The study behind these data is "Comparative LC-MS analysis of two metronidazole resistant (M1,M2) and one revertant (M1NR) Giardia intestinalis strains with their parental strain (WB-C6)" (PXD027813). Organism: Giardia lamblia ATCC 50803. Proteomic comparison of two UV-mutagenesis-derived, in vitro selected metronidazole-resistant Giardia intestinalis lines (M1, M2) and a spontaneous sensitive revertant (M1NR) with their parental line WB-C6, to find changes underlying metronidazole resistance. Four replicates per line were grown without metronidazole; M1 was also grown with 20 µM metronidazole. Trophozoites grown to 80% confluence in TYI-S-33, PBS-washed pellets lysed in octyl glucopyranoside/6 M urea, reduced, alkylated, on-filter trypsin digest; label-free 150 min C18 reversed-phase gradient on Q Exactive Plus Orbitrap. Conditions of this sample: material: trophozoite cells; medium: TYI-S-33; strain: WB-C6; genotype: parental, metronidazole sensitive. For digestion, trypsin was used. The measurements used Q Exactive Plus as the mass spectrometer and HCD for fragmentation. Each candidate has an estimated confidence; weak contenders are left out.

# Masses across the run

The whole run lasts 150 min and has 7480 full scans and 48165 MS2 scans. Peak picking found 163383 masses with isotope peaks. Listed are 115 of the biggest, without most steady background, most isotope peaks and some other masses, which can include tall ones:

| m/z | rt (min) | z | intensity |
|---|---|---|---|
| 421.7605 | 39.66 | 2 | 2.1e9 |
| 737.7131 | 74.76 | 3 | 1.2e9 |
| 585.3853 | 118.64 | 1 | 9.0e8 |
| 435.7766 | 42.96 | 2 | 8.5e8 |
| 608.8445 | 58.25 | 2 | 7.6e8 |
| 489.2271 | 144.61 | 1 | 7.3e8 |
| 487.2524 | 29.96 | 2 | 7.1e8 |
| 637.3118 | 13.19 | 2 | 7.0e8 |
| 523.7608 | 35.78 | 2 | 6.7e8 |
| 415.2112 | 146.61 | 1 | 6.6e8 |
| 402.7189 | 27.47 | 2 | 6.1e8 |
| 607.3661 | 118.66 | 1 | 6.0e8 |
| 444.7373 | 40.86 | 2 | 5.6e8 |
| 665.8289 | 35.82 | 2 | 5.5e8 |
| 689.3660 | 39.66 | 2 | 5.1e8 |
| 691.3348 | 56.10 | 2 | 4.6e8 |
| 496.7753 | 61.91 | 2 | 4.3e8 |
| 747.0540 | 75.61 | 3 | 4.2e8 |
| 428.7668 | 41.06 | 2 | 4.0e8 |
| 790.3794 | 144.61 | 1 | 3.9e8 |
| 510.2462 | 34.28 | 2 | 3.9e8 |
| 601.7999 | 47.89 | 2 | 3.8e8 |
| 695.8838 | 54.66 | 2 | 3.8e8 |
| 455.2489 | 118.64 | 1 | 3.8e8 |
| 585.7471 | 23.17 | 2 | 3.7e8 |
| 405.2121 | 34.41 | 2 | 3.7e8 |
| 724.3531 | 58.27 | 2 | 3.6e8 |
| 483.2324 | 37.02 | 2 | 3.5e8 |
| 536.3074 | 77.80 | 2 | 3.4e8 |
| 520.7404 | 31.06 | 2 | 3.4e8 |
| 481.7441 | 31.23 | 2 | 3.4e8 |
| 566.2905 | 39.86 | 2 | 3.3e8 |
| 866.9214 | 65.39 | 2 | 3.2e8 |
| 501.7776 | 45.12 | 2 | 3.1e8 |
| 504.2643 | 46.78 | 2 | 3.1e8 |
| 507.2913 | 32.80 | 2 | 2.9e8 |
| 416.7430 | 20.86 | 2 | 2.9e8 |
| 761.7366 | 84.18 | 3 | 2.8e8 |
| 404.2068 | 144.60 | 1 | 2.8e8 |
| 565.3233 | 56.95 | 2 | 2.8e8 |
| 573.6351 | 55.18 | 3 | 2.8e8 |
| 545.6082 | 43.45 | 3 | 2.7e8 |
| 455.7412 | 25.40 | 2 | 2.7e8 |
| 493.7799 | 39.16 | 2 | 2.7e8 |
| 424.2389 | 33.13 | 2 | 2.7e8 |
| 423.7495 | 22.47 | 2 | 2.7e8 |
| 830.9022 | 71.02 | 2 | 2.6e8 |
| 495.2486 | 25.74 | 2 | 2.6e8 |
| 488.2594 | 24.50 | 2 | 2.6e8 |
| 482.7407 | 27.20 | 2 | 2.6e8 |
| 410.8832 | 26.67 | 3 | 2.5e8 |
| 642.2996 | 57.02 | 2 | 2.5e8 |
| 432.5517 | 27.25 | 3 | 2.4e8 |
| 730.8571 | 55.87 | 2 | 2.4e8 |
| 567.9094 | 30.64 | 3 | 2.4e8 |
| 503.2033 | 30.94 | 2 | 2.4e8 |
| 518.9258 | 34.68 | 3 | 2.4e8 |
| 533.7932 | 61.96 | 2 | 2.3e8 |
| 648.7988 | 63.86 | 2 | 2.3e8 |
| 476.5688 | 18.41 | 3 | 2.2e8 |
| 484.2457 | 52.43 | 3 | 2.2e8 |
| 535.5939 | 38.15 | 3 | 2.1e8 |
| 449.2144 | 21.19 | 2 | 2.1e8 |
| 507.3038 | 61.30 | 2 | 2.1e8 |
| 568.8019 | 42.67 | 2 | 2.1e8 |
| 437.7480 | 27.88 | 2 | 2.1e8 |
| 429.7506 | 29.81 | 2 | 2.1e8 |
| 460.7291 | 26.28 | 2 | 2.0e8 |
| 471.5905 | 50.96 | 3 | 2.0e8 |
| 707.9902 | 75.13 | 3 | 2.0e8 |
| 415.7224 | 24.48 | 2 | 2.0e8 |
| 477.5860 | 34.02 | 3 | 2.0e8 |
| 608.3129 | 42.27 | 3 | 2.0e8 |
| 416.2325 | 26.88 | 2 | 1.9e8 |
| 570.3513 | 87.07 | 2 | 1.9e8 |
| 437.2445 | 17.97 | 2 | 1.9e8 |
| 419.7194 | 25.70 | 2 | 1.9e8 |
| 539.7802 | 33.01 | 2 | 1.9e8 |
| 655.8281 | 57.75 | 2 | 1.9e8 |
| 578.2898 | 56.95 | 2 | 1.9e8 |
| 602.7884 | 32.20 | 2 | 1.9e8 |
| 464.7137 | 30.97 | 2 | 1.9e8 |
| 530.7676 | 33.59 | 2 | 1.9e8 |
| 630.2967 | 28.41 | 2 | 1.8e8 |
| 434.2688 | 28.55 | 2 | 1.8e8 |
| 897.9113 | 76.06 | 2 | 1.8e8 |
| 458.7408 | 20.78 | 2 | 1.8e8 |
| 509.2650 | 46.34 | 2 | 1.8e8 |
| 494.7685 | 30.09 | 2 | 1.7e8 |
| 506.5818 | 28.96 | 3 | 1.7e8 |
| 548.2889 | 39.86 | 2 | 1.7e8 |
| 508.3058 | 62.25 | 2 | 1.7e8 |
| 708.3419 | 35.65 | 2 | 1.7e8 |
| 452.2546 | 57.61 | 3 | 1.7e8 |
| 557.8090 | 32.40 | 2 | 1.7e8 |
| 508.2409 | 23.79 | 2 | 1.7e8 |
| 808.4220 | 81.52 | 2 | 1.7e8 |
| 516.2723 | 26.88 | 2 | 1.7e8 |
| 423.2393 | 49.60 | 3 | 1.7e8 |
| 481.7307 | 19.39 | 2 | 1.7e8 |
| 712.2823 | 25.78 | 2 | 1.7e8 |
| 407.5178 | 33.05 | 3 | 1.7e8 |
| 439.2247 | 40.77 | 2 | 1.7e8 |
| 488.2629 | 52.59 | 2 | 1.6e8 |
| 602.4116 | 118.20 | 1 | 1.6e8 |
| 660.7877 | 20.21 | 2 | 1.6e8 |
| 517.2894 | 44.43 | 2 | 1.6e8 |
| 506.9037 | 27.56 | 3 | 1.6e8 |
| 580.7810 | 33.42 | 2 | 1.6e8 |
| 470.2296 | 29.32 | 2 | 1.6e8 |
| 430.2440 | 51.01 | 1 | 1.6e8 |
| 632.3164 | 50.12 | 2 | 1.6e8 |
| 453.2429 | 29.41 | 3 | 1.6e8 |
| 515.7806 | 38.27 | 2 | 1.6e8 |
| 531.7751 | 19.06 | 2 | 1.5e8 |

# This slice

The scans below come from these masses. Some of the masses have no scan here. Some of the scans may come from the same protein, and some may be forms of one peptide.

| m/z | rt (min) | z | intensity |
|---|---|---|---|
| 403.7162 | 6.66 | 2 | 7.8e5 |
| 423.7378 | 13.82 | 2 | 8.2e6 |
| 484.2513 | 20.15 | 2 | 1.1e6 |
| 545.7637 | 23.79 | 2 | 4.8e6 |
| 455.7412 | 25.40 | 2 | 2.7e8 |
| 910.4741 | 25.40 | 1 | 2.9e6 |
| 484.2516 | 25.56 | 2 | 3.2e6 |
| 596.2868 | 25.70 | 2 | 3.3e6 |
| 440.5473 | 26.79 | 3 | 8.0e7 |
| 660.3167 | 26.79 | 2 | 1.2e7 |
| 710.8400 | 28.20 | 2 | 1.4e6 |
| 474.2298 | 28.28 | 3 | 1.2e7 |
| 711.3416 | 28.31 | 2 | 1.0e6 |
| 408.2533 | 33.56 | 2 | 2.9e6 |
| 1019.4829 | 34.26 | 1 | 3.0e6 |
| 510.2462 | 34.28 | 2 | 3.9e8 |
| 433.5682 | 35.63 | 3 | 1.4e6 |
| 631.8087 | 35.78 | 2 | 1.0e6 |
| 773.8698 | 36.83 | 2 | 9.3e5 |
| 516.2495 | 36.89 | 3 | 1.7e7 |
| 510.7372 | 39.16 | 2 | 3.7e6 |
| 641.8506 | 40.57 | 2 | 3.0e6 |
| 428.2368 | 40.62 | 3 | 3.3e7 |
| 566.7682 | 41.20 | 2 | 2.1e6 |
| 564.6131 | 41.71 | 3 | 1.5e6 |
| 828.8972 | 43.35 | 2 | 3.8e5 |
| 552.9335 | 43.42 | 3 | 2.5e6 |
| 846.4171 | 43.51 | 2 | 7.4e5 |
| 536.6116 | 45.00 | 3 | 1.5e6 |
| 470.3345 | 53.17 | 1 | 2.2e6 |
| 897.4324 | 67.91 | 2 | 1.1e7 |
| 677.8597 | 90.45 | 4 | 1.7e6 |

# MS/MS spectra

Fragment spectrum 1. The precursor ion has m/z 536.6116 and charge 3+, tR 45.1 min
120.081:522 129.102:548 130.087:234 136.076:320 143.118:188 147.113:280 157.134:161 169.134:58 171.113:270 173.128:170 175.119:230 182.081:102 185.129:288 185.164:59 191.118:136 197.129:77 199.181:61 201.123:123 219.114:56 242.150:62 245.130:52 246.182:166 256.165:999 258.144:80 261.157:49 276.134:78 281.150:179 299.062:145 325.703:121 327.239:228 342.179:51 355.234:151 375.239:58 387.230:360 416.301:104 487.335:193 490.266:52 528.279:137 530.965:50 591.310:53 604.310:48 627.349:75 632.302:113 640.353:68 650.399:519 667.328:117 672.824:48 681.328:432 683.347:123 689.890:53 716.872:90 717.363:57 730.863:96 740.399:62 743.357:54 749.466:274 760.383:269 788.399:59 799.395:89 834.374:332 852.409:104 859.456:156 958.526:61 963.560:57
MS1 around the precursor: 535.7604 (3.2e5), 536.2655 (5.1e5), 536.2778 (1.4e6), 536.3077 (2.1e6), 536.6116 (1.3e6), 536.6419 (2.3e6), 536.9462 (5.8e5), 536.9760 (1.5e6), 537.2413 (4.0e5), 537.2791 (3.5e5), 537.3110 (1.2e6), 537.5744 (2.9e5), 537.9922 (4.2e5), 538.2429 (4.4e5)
Assignments:
- 147.11: y1
- 246.18: y2
- 387.23: y6++
- 834.37: b7
- 681.33: b11++
- 730.86: b12++
- 129.10: y1-H2O
- 130.09: y1-NH3
- 528.28: int IREE
- 120.08: immonium F
Rank 1: RQASFEDIREEVK selected as M+1
Confidence: 0.55

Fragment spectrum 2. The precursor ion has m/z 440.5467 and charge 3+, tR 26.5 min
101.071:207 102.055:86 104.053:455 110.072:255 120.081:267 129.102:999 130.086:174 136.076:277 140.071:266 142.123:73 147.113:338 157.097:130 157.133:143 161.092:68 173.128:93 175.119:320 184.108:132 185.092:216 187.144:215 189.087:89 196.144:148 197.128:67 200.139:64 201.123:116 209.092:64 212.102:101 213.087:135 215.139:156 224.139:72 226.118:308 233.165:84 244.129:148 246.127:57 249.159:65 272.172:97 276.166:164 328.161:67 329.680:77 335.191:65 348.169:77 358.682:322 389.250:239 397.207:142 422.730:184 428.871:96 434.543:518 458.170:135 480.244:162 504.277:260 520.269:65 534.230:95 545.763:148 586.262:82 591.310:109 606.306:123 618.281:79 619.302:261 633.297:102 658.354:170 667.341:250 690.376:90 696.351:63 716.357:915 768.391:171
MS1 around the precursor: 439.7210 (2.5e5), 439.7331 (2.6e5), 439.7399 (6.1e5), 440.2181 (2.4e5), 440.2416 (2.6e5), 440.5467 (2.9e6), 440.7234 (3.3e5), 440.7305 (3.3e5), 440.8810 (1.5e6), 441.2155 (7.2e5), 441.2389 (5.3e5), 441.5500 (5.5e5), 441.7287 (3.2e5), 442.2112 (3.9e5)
Assignments:
- 175.12: y1
- 276.17: y2
- 389.25: y3
- 504.28: y4
- 619.30: y5
- 716.36: y6
- 358.68: y6++
- 422.73: y7++
- 480.24: y8++
- 545.76: y9++
- 244.13: y4-NH3++
- 212.10: b2-H2O
- 213.09: b2-NH3
- 458.17: b4-H2O
- 586.26: b5-H2O
- 101.07: a1
- 434.54: p-H2O+++
- 187.14: int LT-CO
- 197.13: int LT-H2O
- 215.14: int LT
- 104.05: immonium M
Rank 1: QTMDKPDDLTR
Confidence: 0.99

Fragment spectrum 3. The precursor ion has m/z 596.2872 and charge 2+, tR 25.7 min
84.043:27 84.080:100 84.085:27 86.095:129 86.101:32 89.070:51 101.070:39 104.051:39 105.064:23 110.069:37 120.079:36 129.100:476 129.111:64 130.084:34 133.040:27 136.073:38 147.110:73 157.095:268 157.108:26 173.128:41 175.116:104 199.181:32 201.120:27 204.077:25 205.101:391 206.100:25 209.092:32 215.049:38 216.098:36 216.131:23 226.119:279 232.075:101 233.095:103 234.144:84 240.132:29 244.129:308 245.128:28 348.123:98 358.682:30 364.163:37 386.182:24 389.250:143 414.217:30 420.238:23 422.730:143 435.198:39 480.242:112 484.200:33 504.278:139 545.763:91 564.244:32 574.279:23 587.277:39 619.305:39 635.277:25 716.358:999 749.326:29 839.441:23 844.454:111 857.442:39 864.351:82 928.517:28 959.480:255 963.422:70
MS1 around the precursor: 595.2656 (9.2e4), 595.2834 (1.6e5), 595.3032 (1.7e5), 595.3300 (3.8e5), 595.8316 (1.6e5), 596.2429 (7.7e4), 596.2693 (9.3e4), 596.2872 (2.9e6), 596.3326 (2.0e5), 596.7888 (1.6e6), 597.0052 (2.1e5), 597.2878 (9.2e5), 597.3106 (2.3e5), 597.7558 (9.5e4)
Relative to scan 2, the neutral mass is about 128.06 Da lighter. Recurring here: scan 2's y3, y4, y5, y6, y6++, y7++, y8++ and y9++.
Assignments:
- 175.12: y1
- 389.25: y3
- 504.28: y4
- 619.31: y5
- 716.36: y6
- 358.68: y6++
- 844.45: y7
- 422.73: y7++
- 959.48: y8
- 480.24: y8++
- 545.76: y9++
- 233.10: b2
- 348.12: b3
- 157.11: y1-H2O
- 414.22: y7-NH3++
- 205.10: a2
- 587.28: p-H2O++
- 244.13: int DK
- 84.08: immonium K-NH3
- 86.10: immonium L/I
- 104.05: immonium M
Rank 1: TMDKPDDLTR
Confidence: 0.99

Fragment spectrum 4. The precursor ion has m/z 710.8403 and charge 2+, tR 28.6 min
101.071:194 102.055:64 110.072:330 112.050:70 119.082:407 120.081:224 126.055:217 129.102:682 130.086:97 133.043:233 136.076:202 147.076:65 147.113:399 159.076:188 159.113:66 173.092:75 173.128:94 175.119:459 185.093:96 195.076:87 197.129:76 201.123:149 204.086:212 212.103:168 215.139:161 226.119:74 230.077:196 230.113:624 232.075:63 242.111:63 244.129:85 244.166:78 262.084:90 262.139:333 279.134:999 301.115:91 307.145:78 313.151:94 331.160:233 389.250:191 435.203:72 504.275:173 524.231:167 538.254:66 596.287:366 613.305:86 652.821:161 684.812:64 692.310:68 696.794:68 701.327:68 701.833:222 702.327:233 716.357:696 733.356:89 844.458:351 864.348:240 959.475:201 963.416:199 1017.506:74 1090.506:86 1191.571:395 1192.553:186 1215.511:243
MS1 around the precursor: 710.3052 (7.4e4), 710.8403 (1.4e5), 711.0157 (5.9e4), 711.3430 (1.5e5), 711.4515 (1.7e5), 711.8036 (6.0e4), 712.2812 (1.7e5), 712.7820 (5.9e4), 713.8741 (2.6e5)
Relative to scan 2, the neutral mass is about 101.05 Da heavier. Shared peaks include scan 2's y1, y3, y4 and y6. Moved by the same mass, divided by the ion's charge: scan 2's y9++ to 596.29 (y10++ here).
Assignments:
- 175.12: y1
- 389.25: y3
- 504.28: y4
- 716.36: y6
- 844.46: y7
- 959.48: y8
- 1090.51: y9
- 1191.57: y10
- 596.29: y10++
- 230.11: b2
- 331.16: b3
- 212.10: b2-H2O
- 313.15: b3-H2O
- 701.83: p-H2O++
- 702.33: p-NH3++
- 101.07: immonium Q
Rank 1: TQTMDKPDDLTR
Confidence: 0.99

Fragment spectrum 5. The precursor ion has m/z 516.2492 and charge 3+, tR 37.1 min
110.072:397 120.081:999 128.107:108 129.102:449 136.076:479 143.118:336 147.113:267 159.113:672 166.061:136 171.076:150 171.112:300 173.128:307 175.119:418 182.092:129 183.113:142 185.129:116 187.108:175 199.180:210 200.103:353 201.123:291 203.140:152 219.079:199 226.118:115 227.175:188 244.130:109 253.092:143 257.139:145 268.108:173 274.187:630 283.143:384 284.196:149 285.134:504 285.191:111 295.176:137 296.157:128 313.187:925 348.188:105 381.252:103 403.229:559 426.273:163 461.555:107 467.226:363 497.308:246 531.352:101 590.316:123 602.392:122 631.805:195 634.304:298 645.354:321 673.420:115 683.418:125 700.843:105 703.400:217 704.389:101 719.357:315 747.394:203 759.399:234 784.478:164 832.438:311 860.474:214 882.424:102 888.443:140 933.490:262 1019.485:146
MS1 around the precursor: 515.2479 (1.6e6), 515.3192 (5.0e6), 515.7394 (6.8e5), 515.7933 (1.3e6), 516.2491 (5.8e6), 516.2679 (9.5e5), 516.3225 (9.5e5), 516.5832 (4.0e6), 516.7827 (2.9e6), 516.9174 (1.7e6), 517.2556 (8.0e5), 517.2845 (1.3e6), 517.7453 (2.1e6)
Assignments:
- 175.12: y1
- 274.19: y2
- 403.23: y3
- 645.35: y5
- 759.40: y6
- 888.44: y7
- 1019.49: y8
- 631.81: y10++
- 467.23: y11+++
- 285.13: b2
- 257.14: a2
- 110.07: immonium H
- 120.08: immonium F
Rank 1: FHDKMENEIEVR
Confidence: 0.99

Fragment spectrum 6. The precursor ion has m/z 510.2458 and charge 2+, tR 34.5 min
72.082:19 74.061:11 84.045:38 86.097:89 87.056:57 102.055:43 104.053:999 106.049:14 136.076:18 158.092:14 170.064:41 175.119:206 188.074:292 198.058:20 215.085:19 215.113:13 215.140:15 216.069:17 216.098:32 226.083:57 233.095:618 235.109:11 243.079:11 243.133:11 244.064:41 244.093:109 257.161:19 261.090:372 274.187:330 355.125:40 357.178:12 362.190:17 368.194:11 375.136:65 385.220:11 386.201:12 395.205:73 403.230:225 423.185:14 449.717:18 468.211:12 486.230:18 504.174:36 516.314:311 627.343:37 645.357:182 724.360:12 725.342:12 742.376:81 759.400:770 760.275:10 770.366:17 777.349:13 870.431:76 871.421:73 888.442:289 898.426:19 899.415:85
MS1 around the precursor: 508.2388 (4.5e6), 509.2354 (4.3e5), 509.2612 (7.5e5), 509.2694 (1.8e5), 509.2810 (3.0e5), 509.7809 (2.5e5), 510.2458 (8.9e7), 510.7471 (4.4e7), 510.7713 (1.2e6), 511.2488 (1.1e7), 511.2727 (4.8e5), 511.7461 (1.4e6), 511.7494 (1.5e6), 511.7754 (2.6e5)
Compared with scan 5, the neutral mass is about 527.25 Da lighter. Shared peaks include scan 5's y1, y2, y3, y5, y6 and y7.
Assignments:
- 175.12: y1
- 274.19: y2
- 403.23: y3
- 516.31: y4
- 645.36: y5
- 759.40: y6
- 888.44: y7
- 261.09: b2
- 375.14: b3
- 504.17: b4
- 158.09: y1-NH3
- 257.16: y2-NH3
- 385.22: y3-H2O
- 386.20: y3-NH3
- 627.34: y5-H2O
- 742.38: y6-NH3
- 870.43: y7-H2O
- 871.42: y7-NH3
- 243.08: b2-H2O
- 233.10: a2
- 215.14: int EI-CO
- 216.10: int EN-CO
- 226.08: int EN-H2O
- 243.13: int EI
- 244.09: int EN
- 357.18: int NEI
- 72.08: immonium V
- 84.05: immonium E-H2O
- 86.10: immonium L/I
- 87.06: immonium N
- 102.06: immonium E
- 104.05: immonium M
Rank 1: MENEIEVR
Confidence: 0.99

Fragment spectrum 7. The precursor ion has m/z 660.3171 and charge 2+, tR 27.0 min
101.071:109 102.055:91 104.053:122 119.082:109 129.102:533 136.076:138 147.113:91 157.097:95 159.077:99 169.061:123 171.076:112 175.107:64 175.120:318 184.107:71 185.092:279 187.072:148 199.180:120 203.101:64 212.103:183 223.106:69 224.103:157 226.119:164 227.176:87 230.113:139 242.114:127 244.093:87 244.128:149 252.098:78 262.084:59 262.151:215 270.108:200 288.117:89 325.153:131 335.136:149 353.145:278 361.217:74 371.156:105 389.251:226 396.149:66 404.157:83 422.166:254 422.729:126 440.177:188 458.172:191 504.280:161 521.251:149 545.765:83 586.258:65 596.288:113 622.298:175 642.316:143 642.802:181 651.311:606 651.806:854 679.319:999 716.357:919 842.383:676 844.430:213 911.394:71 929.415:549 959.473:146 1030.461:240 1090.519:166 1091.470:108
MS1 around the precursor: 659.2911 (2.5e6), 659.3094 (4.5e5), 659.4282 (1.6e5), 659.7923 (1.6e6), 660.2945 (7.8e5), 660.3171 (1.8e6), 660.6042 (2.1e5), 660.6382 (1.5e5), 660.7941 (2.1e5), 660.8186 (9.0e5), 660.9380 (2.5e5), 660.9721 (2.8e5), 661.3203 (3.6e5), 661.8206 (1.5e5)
The same neutral mass as scan 2, in a different charge state. Shared peaks include that scan's y1, y3, y4, y6, y7++ and y9++.
Assignments:
- 175.12: y1
- 389.25: y3
- 504.28: y4
- 716.36: y6
- 422.73: y7++
- 959.47: y8
- 1090.52: y9
- 545.77: y9++
- 596.29: y10++
- 230.11: b2
- 212.10: b2-H2O
- 458.17: b4-H2O
- 101.07: a1
- 651.31: p-H2O++
- 651.81: p-NH3++
- 104.05: immonium M
Rank 1: QTMDKPDDLTR
Confidence: 0.99

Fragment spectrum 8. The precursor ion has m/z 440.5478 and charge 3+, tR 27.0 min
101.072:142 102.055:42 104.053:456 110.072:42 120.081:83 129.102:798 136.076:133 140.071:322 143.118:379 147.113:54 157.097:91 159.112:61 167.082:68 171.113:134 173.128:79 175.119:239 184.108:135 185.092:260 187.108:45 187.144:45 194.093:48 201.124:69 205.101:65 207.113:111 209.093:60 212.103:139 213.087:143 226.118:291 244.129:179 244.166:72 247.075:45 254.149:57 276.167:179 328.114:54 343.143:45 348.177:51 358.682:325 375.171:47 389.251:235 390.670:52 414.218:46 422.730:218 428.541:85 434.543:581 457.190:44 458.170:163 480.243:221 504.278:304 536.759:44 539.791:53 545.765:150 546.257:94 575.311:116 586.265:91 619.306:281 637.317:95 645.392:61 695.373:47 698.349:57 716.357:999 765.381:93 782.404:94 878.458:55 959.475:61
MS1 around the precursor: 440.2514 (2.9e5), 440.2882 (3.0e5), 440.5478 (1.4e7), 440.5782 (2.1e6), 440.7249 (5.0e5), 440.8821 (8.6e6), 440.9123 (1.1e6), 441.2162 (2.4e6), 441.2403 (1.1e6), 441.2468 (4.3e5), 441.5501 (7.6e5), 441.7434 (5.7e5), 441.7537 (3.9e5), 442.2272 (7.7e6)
Same neutral mass as scan 7, at another charge and at about the same time. Recurring here: scan 7's y1, y3, y4, y6, y7++, y8 and y9++.
Assignments:
- 175.12: y1
- 276.17: y2
- 389.25: y3
- 504.28: y4
- 619.31: y5
- 716.36: y6
- 358.68: y6++
- 422.73: y7++
- 959.48: y8
- 480.24: y8++
- 545.77: y9++
- 244.13: y4-NH3++
- 698.35: y6-H2O
- 414.22: y7-NH3++
- 536.76: y9-H2O++
- 212.10: b2-H2O
- 213.09: b2-NH3
- 343.14: b3-H2O
- 458.17: b4-H2O
- 586.27: b5-H2O
- 457.19: b8-H2O++
- 101.07: a1
- 434.54: p-H2O+++
- 247.08: int MD
- 328.11: int PDD
- 375.17: int MDK
- 104.05: immonium M
Rank 1: QTMDKPDDLTR
Confidence: 0.99

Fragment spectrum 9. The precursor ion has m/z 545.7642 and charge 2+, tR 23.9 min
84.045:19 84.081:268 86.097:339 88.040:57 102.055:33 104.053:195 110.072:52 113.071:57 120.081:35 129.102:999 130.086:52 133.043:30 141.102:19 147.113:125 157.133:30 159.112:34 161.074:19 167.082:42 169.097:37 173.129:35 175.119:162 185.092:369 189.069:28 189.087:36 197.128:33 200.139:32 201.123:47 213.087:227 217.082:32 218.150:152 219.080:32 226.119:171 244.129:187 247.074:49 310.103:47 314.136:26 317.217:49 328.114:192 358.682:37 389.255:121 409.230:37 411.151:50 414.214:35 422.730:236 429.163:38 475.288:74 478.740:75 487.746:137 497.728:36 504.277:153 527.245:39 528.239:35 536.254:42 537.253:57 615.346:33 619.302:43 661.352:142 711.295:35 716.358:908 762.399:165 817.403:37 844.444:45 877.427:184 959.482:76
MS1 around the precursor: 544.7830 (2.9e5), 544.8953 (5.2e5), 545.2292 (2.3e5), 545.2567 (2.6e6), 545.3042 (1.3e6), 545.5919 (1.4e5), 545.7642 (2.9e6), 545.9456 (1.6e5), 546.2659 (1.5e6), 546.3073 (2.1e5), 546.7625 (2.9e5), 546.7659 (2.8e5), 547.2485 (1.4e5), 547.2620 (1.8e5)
Relative to scan 3, this peptide measures about 101.05 Da lighter. Recurring here: that scan's y3, y4, y5, y6, y6++, y7, y7++ and y8. Moved by the same mass: scan 3's b3 to 247.07 (b2 here).
Assignments:
- 175.12: y1
- 389.26: y3
- 504.28: y4
- 619.30: y5
- 716.36: y6
- 358.68: y6++
- 844.44: y7
- 422.73: y7++
- 959.48: y8
- 247.07: b2
- 244.13: y4-NH3++
- 414.21: y7-NH3++
- 219.08: a2
- 537.25: p-NH3++
- 328.11: int PDD
- 84.08: immonium K-NH3
- 86.10: immonium L/I
- 88.04: immonium D
- 104.05: immonium M
Rank 1: MDKPDDLTR
Confidence: 0.99

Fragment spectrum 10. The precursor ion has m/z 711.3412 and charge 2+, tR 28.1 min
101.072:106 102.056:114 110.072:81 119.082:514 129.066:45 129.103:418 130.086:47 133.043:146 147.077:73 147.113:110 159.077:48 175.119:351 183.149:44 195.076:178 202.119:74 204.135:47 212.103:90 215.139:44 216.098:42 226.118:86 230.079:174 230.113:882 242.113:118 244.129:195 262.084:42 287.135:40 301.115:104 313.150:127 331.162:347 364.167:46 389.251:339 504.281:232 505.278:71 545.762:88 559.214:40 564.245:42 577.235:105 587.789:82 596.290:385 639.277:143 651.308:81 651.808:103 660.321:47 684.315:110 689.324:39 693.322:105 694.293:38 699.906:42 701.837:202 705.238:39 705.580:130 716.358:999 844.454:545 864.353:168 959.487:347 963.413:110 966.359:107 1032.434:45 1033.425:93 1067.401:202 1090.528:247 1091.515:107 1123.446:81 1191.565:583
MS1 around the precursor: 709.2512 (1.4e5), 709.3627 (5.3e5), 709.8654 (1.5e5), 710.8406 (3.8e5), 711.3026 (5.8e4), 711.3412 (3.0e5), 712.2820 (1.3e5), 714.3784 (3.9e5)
Assignments:
- 175.12: y1
- 389.25: y3
- 504.28: y4
- 716.36: y6
- 844.45: y7
- 959.49: y8
- 1090.53: y9
- 545.76: y9++
- 1191.57: y10
- 596.29: y10++
- 660.32: y11++
- 230.11: b2
- 331.16: b3
- 577.24: b5
- 1032.43: b9
- 651.31: y11-H2O++
- 651.81: y11-NH3++
- 212.10: b2-H2O
- 313.15: b3-H2O
- 559.21: b5-H2O
- 202.12: a2
- 701.84: p-H2O++
- 215.14: int LT
- 244.13: int DK
- 101.07: immonium Q
Rank 1: TQTMDKPDDLTR selected as M+1
Confidence: 0.99

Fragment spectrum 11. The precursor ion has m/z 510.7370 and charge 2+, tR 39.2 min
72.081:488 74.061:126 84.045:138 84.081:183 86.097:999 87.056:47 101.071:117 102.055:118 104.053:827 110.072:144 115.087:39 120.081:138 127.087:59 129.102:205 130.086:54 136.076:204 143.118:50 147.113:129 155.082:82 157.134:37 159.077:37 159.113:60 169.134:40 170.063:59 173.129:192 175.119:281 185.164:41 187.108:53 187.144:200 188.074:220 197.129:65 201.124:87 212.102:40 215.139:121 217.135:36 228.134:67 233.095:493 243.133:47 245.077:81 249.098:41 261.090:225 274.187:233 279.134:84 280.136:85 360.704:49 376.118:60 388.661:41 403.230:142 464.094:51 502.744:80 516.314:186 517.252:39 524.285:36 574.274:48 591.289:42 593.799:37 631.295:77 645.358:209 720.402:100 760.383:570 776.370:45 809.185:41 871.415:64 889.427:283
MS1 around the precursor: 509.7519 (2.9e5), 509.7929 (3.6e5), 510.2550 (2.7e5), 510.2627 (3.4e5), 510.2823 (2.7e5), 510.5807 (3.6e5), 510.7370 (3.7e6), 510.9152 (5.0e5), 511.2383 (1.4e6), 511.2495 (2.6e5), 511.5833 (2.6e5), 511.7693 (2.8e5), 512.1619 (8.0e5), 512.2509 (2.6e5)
Assignments:
- 175.12: y1
- 274.19: y2
- 403.23: y3
- 516.31: y4
- 645.36: y5
- 760.38: y6
- 889.43: y7
- 261.09: b2
- 376.12: b3
- 871.42: y7-H2O
- 233.10: a2
- 215.14: int EI-CO
- 243.13: int EI
- 245.08: int ED
- 72.08: immonium V
- 84.05: immonium E-H2O
- 86.10: immonium L/I
- 102.06: immonium E
- 104.05: immonium M
Rank 1: MEDEIEVR
Confidence: 0.99

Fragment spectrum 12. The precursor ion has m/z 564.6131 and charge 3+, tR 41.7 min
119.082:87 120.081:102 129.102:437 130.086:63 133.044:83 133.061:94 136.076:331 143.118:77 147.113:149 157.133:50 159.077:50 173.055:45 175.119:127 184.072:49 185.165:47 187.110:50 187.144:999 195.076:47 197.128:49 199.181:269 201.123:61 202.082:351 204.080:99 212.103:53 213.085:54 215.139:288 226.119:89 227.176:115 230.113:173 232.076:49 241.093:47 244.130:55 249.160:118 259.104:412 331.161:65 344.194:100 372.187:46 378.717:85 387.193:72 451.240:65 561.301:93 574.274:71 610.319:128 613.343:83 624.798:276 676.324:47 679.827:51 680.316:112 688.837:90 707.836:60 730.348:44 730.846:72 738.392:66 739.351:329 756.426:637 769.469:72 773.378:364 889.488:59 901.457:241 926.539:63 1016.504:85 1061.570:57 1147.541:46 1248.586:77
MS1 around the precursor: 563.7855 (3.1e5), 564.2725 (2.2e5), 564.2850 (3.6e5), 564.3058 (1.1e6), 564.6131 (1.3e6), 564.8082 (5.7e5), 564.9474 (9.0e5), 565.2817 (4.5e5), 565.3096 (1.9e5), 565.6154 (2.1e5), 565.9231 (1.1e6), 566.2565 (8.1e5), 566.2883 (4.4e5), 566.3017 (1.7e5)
Assignments:
- 175.12: y1
- 561.30: y4
- 773.38: y6
- 387.19: y6++
- 451.24: y7++
- 1147.54: y9
- 574.27: y9++
- 1248.59: y10
- 624.80: y10++
- 739.35: y12++
- 215.14: b2
- 1016.50: b9
- 679.83: y11-H2O++
- 680.32: y11-NH3++
- 730.35: y12-H2O++
- 197.13: b2-H2O
- 187.14: a2
- 212.10: int TQ-H2O
- 213.09: int PD
- 230.11: int TQ
- 244.13: int DK
- 331.16: int TQT
- 730.85: y12-H2O++ M+1
Rank 1: TLTQTMDKPDD[Carbamidomethyl]LTR
Confidence: 0.70

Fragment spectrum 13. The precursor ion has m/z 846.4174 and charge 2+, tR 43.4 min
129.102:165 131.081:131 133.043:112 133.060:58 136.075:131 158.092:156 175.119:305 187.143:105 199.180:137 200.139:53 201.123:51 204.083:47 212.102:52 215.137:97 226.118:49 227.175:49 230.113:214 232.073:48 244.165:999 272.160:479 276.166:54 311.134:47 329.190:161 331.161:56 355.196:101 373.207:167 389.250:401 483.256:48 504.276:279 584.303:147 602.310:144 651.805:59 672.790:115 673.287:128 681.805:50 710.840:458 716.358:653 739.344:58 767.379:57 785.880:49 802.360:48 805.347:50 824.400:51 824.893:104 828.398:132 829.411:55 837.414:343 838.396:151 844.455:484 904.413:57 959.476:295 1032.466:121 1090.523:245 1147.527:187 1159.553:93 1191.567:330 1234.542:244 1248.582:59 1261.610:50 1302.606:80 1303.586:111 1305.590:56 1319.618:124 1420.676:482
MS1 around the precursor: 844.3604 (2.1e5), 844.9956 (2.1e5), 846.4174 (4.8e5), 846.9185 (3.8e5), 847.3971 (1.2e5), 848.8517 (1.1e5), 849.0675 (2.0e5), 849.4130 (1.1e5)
Against scan 4, the neutral mass is about 271.15 Da heavier. Recurring here: that scan's y1, y3, y4, y6, y7, y8, y9 and y10. Moved by the same mass: that scan's b3 to 602.31 (b5 here).
Assignments:
- 175.12: y1
- 276.17: y2
- 389.25: y3
- 504.28: y4
- 716.36: y6
- 844.46: y7
- 959.48: y8
- 1090.52: y9
- 1191.57: y10
- 1319.62: y11
- 1420.68: y12
- 710.84: y12++
- 767.38: y13++
- 272.16: b2
- 373.21: b3
- 602.31: b5
- 1303.59: b11
- 158.09: y1-NH3
- 1302.61: y11-NH3
- 651.81: y11-NH3++
- 355.20: b3-H2O
- 483.26: b4-H2O
- 584.30: b5-H2O
- 131.08: a1
- 244.17: a2
- 837.41: p-H2O++
- 187.14: int LT-CO
- 212.10: int TQ-H2O
- 215.14: int LT
- 230.11: int TQ
- 331.16: int TQT
Rank 1: [Carbamidomethyl]-TLTQTMDKPDDLTR
Confidence: 0.70

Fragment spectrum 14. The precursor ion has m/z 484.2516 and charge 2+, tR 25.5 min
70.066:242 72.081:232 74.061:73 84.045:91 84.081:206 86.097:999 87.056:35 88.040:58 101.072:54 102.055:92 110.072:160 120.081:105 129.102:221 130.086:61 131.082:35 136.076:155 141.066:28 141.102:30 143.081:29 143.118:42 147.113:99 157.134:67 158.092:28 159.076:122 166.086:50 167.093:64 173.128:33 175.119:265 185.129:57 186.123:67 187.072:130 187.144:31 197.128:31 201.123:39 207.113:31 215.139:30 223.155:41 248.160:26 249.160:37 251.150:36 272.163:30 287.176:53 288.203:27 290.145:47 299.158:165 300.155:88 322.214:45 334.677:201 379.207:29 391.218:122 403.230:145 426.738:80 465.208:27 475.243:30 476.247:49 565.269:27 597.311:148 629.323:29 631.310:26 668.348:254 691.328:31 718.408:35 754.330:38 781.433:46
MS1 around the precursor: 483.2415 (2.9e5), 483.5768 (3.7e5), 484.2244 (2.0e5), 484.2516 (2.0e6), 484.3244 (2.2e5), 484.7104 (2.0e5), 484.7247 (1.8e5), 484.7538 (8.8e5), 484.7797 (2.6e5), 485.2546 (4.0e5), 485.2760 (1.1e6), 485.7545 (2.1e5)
Assignments:
- 175.12: y1
- 290.15: y2
- 403.23: y3
- 597.31: y4
- 299.16: y4++
- 668.35: y5
- 334.68: y5++
- 781.43: y6
- 391.22: y6++
- 426.74: y7++
- 187.07: b2
- 300.16: b3
- 565.27: b5
- 158.09: y1-NH3
- 88.04: a1
- 159.08: a2
- 272.16: a3
- 475.24: p-H2O++
- 157.13: int AI-CO
- 185.13: int AI
- 379.21: int IAH[Carbamidomethyl]
- 86.10: immonium L/I
- 110.07: immonium H
Rank 1: DAIAH[Carbamidomethyl]LDR
Confidence: 0.90

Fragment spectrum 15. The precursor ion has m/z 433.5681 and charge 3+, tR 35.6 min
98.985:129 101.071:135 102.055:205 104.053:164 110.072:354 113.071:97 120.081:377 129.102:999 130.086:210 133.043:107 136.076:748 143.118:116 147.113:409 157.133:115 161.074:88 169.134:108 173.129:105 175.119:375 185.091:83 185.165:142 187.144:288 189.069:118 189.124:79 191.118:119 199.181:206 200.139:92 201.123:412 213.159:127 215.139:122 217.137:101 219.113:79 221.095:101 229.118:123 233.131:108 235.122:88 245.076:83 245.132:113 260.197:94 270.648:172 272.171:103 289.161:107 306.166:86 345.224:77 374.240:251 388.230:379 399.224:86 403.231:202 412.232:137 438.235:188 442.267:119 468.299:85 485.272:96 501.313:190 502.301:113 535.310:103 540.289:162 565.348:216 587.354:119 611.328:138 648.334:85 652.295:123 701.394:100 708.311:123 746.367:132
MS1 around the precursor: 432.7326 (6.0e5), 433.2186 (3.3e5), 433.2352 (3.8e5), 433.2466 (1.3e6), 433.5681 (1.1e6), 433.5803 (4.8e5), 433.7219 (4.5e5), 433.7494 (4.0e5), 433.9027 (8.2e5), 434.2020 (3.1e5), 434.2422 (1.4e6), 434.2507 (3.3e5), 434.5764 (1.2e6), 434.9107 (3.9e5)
Assignments:
- 175.12: y1
- 403.23: y3
- 540.29: y4
- 270.65: y4++
- 611.33: y5
- 306.17: y5++
- 233.13: a2
- 412.23: p-CH4SO+++
- 104.05: immonium M
- 110.07: immonium H
Rank 1: M[Oxidation]IKDAIAHLDR
Confidence: 0.90

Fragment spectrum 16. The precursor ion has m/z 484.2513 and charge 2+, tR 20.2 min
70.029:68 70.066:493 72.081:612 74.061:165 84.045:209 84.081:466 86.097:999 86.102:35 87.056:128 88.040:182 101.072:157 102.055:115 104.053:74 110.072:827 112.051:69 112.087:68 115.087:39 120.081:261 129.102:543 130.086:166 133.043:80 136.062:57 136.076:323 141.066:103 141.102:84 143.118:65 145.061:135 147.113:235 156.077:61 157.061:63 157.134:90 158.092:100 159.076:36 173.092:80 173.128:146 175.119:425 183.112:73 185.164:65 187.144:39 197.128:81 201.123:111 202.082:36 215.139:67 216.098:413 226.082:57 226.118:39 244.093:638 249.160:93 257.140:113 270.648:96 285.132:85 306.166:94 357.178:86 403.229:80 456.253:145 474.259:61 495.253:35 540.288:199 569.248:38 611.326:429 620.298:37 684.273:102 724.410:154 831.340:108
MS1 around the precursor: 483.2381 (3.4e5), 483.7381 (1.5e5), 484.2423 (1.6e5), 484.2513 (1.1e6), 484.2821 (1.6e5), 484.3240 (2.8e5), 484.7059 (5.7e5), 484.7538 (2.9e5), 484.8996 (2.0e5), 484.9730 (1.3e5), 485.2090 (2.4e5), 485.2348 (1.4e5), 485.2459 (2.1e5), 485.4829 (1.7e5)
Assignments:
- 175.12: y1
- 403.23: y3
- 540.29: y4
- 270.65: y4++
- 611.33: y5
- 306.17: y5++
- 724.41: y6
- 244.09: b2
- 357.18: b3
- 158.09: y1-NH3
- 226.08: b2-H2O
- 145.06: a1
- 216.10: a2
- 86.10: immonium L/I
- 88.04: immonium D
- 110.07: immonium H
- 112.09: immonium R-NH3
Rank 1: D[Carbamidomethyl]AIAHLDR
Confidence: 0.50
Alternative assignments: [Carbamidomethyl]-DAIAHLDR, 0.05
Localization is not certain.

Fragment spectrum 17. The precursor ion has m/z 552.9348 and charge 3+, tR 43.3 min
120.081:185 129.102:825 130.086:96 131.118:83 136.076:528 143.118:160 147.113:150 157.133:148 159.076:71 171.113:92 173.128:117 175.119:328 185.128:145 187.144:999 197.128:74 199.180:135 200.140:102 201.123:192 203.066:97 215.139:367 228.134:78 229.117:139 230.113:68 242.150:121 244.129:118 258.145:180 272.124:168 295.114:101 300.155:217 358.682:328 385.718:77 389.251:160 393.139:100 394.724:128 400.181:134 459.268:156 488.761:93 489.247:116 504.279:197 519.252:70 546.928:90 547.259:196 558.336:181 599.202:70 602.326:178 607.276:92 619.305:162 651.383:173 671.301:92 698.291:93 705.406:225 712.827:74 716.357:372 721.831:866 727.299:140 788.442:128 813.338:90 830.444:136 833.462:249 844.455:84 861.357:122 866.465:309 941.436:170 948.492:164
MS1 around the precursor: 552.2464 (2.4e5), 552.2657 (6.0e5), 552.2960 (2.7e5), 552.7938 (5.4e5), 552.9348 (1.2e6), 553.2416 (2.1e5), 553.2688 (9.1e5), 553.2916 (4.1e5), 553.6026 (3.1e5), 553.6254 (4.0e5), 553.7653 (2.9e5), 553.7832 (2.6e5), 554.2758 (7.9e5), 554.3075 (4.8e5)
Relative to scan 4, this peptide measures about 236.12 Da heavier. Recurring here: that scan's y1, y3, y4, y6 and y7.
Assignments:
- 175.12: y1
- 389.25: y3
- 504.28: y4
- 619.31: y5
- 716.36: y6
- 358.68: y6++
- 844.46: y7
- 607.28: y10++
- 671.30: y11++
- 721.83: y12++
- 519.25: y13+++
- 215.14: b2
- 813.34: b7
- 941.44: b8
- 244.13: y4-NH3++
- 712.83: y12-H2O++
- 197.13: b2-H2O
- 187.14: a2
- 546.93: p-H2O+++
- 547.26: p-NH3+++
- 201.12: int DL-CO
- 229.12: int DL
- 230.11: int TQ
Rank 1: TLTQTMDKPDDLTR with a sodium ion in place of a proton (+21.982 Da) (unlocalised)
Confidence: 0.90

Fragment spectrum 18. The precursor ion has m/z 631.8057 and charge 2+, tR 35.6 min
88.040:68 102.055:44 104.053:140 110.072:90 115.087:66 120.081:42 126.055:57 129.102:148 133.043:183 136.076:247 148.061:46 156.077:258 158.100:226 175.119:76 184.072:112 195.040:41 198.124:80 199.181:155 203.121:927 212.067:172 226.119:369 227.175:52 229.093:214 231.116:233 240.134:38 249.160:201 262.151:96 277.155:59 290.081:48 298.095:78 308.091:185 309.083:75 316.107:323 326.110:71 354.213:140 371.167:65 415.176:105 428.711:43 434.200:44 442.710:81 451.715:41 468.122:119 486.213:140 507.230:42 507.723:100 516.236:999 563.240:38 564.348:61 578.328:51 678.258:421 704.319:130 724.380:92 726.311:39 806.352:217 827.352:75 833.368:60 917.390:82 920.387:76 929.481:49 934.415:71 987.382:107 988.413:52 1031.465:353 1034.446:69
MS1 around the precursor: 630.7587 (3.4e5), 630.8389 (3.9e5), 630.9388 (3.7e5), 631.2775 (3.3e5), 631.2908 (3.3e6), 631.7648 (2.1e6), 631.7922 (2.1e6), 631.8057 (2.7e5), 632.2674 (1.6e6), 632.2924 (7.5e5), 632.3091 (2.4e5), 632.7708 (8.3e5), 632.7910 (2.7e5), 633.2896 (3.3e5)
Assignments:
- 175.12: y1
- 226.12: b2-H2O
- 486.21: b8-H2O++
- 88.04: a1
- 102.06: immonium E
- 104.05: immonium M
Rank 1: DKMENEIEVR
Confidence: 0.25

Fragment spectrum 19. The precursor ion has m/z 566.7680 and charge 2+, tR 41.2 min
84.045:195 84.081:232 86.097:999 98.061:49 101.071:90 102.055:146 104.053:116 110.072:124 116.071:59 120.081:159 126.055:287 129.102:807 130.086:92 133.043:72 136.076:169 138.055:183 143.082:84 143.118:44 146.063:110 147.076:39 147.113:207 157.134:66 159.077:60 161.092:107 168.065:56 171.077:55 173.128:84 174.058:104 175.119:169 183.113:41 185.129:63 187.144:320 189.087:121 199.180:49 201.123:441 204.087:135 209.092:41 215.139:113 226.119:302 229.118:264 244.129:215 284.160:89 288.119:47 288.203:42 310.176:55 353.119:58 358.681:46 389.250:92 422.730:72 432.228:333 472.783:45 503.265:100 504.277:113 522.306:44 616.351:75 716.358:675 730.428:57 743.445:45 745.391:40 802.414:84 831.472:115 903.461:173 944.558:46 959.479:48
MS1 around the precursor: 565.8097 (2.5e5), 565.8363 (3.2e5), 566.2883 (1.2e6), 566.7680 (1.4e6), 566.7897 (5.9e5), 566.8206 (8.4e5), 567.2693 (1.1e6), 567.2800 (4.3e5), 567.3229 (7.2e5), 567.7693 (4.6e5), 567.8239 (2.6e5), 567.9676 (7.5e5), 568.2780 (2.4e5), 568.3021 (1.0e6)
Against scan 9, the neutral mass is about 42.01 Da heavier. Recurring here: scan 9's y1, y3, y4, y6, y6++, y7++ and y8.
Assignments:
- 175.12: y1
- 389.25: y3
- 504.28: y4
- 716.36: y6
- 358.68: y6++
- 422.73: y7++
- 959.48: y8
- 174.06: b1
- 244.13: y4-NH3++
- 146.06: a1
- 84.08: immonium K-NH3
- 86.10: immonium L/I
- 104.05: immonium M
Rank 1: [Acetyl]-MDKPDDLTR
Confidence: 0.99

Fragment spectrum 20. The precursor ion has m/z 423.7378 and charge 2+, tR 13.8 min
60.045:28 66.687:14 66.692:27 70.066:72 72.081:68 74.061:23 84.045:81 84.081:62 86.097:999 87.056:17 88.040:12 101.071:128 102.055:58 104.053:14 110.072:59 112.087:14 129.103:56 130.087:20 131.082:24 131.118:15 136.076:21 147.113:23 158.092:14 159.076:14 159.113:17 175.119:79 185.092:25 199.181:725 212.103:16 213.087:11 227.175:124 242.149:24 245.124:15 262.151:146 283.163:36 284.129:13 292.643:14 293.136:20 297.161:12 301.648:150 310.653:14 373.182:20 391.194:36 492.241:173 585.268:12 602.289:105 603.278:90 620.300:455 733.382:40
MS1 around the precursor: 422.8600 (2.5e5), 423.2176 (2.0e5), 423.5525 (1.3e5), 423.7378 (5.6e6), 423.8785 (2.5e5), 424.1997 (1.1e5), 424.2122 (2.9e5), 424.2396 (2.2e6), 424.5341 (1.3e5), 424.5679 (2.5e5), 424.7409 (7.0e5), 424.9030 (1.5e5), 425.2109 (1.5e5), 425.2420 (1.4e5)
Assignments:
- 175.12: y1
- 262.15: y2
- 391.19: y3
- 492.24: y4
- 620.30: y5
- 310.65: y5++
- 733.38: y6
- 227.18: b2
- 158.09: y1-NH3
- 245.12: y2-NH3
- 373.18: y3-H2O
- 602.29: y5-H2O
- 603.28: y5-NH3
- 301.65: y5-H2O++
- 199.18: a2
- 242.15: int IQ
- 60.05: immonium S
- 74.06: immonium T
- 84.05: immonium E-H2O
- 86.10: immonium L/I
- 101.07: immonium Q
- 102.06: immonium E
- 112.09: immonium R-NH3
Rank 1: LIQTESR
Confidence: 0.99

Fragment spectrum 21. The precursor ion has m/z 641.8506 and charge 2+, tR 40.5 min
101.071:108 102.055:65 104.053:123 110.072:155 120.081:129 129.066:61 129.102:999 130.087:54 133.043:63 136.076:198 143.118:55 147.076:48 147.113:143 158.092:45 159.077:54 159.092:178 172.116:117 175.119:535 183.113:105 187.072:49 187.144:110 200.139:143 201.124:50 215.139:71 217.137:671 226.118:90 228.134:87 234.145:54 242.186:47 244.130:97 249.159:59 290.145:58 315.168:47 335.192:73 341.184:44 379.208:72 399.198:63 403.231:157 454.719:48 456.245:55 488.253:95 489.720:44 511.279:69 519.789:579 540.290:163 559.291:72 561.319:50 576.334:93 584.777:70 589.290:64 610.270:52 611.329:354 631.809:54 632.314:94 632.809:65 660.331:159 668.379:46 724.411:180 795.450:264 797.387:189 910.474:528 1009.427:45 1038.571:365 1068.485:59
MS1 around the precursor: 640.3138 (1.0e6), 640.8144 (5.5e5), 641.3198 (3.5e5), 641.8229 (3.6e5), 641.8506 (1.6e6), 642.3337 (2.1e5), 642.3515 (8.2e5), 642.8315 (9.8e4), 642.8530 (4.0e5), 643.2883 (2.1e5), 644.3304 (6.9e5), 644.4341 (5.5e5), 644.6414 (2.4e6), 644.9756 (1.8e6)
Against scan 15, this peptide measures about 16.00 Da lighter. The peaks in common include that scan's y1, y3, y4 and y5.
Assignments:
- 175.12: y1
- 290.15: y2
- 403.23: y3
- 540.29: y4
- 611.33: y5
- 724.41: y6
- 795.45: y7
- 910.47: y8
- 1038.57: y9
- 519.79: y9++
- 576.33: y10++
- 488.25: b4
- 559.29: b5
- 158.09: y1-NH3
- 511.28: y9-NH3++
- 217.14: a2
- 159.08: int DA-CO
- 187.07: int DA
- 242.19: int IK
- 244.13: int KD
- 315.17: int KDA
- 104.05: immonium M
- 110.07: immonium H
Rank 1: MIKDAIAHLDR
Confidence: 0.99

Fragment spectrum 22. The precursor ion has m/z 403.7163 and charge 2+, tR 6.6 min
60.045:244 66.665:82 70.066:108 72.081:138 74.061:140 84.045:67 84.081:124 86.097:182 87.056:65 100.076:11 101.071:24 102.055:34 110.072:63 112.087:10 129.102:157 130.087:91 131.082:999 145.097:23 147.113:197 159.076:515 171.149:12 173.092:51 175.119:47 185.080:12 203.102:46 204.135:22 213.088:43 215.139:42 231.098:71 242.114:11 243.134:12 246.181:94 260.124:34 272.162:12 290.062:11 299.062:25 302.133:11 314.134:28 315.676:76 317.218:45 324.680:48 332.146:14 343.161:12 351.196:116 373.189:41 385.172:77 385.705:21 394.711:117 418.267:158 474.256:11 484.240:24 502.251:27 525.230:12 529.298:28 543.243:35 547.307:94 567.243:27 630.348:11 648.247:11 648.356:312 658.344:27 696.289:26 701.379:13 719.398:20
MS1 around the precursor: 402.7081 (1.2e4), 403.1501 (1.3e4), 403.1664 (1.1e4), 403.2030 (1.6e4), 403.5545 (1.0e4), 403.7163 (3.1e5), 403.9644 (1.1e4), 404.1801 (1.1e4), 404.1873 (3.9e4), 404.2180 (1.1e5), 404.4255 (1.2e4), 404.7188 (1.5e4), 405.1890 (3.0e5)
Assignments:
- 147.11: y1
- 246.18: y2
- 317.22: y3
- 418.27: y4
- 547.31: y5
- 648.36: y6
- 324.68: y6++
- 719.40: y7
- 159.08: b2
- 260.12: b3
- 129.10: y1-H2O
- 130.09: y1-NH3
- 529.30: y5-H2O
- 630.35: y6-H2O
- 315.68: y6-H2O++
- 701.38: y7-H2O
- 351.20: y7-H2O++
- 242.11: b3-H2O
- 543.24: b6-H2O
- 60.05: a1
- 131.08: a2
- 394.71: p-H2O++
- 145.10: int AT-CO
- 173.09: int AT
- 203.10: int TE-CO
- 213.09: int TE-H2O
- 231.10: int TE
- 272.16: int TAV
- 302.13: int ATE
- 314.13: int TET-H2O
- 332.15: int TET
- 72.08: immonium V
- 74.06: immonium T
- 84.05: immonium E-H2O
- 84.08: immonium K-NH3
- 102.06: immonium E
Rank 1: SATETAVK
Confidence: 0.99

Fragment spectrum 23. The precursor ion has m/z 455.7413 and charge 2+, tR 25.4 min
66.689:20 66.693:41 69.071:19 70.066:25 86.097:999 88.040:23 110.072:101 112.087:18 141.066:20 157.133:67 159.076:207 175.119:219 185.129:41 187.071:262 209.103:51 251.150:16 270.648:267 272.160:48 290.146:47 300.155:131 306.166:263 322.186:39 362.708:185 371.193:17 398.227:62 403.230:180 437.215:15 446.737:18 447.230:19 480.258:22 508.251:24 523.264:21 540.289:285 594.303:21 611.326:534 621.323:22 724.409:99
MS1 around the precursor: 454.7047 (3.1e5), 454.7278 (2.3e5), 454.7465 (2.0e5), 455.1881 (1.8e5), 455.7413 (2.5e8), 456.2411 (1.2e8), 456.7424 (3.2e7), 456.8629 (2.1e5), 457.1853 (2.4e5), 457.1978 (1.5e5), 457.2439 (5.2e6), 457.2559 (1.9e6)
Relative to scan 14, the neutral mass is about 57.02 Da lighter. The peaks in common include scan 14's b2, b3, y1, y2 and y3. Moved by the same mass, divided by the ion's charge: that scan's b5 to 508.25, y4 to 540.29, y4++ to 270.65, y5 to 611.33, y5++ to 306.17.
Assignments:
- 175.12: y1
- 290.15: y2
- 403.23: y3
- 540.29: y4
- 270.65: y4++
- 611.33: y5
- 306.17: y5++
- 724.41: y6
- 362.71: y6++
- 398.23: y7++
- 187.07: b2
- 300.16: b3
- 371.19: b4
- 508.25: b5
- 523.26: y4-NH3
- 594.30: y5-NH3
- 88.04: a1
- 159.08: a2
- 272.16: a3
- 480.26: a5
- 446.74: p-H2O++
- 447.23: p-NH3++
- 157.13: int AI-CO
- 185.13: int AI
- 209.10: int AH
- 251.15: int HL
- 322.19: int IAH
- 437.22: int AHLD
- 86.10: immonium L/I
- 110.07: immonium H
- 112.09: immonium R-NH3
Rank 1: DAIAHLDR
Confidence: 0.99

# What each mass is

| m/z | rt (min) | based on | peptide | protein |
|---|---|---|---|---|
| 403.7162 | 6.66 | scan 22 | SATETAVK | Giardin subunit beta (P15518) |
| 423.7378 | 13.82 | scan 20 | LIQTESR | Giardin subunit beta (P15518) |
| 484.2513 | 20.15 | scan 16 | D[Carbamidomethyl]AIAHLDR (only a guess) | Giardin subunit beta (P15518), if the peptide is right |
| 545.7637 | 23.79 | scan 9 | MDKPDDLTR | Giardin subunit beta (P15518) |
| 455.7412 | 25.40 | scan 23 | DAIAHLDR | Giardin subunit beta (P15518) |
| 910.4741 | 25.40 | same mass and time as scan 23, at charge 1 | DAIAHLDR | Giardin subunit beta (P15518) |
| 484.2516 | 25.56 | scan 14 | DAIAH[Carbamidomethyl]LDR | Giardin subunit beta (P15518) |
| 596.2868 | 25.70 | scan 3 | TMDKPDDLTR | Giardin subunit beta (P15518) |
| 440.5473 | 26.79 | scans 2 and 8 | QTMDKPDDLTR | Giardin subunit beta (P15518) |
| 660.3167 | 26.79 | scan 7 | QTMDKPDDLTR | Giardin subunit beta (P15518) |
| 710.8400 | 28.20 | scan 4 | TQTMDKPDDLTR | Giardin subunit beta (P15518) |
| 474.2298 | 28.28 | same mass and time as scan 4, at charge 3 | TQTMDKPDDLTR | Giardin subunit beta (P15518) |
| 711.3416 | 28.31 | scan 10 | TQTMDKPDDLTR selected as M+1 | Giardin subunit beta (P15518) |
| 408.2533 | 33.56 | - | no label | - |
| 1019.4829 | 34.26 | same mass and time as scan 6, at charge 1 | MENEIEVR | Giardin subunit beta (P15518) |
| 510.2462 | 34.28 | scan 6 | MENEIEVR | Giardin subunit beta (P15518) |
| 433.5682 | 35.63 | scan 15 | M[Oxidation]IKDAIAHLDR | Giardin subunit beta (P15518) |
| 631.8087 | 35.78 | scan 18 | DKMENEIEVR (only a guess) | Giardin subunit beta (P15518), if the peptide is right |
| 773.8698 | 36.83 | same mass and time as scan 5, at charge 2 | FHDKMENEIEVR | Giardin subunit beta (P15518) |
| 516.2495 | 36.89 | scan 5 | FHDKMENEIEVR | Giardin subunit beta (P15518) |
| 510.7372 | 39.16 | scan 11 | MEDEIEVR | Giardin subunit beta (P15518) (or a close relative) |
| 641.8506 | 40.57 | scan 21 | MIKDAIAHLDR | Giardin subunit beta (P15518) |
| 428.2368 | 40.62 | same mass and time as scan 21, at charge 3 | MIKDAIAHLDR | Giardin subunit beta (P15518) |
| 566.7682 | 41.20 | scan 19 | [Acetyl]-MDKPDDLTR | Giardin subunit beta (P15518) |
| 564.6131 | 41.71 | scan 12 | TLTQTMDKPDD[Carbamidomethyl]LTR (uncertain) | Giardin subunit beta (P15518), if the peptide is right |
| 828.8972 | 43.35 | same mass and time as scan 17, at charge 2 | TLTQTMDKPDDLTR, carrying a sodium ion in place of a proton (+21.982 Da) at an undetermined site | Giardin subunit beta (P15518) |
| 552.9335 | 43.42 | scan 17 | TLTQTMDKPDDLTR plus a sodium ion in place of a proton (+21.982 Da), site not determined | Giardin subunit beta (P15518) |
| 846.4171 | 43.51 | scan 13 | [Carbamidomethyl]-TLTQTMDKPDDLTR (uncertain) | Giardin subunit beta (P15518), if the peptide is right |
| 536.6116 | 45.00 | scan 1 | RQASFEDIREEVK selected as M+1 (uncertain) | Giardin subunit beta (P15518), if the peptide is right |
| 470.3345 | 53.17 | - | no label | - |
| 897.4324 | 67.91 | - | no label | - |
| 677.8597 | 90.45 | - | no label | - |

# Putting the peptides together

- Scans 2, 3, 4, 5, 6, 7, 8, 9, 10, 11, 14, 15, 17, 19, 20, 21, 22 and 23: 12 peptides of Giardin subunit beta (P15518). These scans cover residues 9-30, 41-52 and 62-79 of its 273 residues. 1 of the peptides could also come from a close relative. Scans 1, 12, 13, 16 and 18 may belong here too.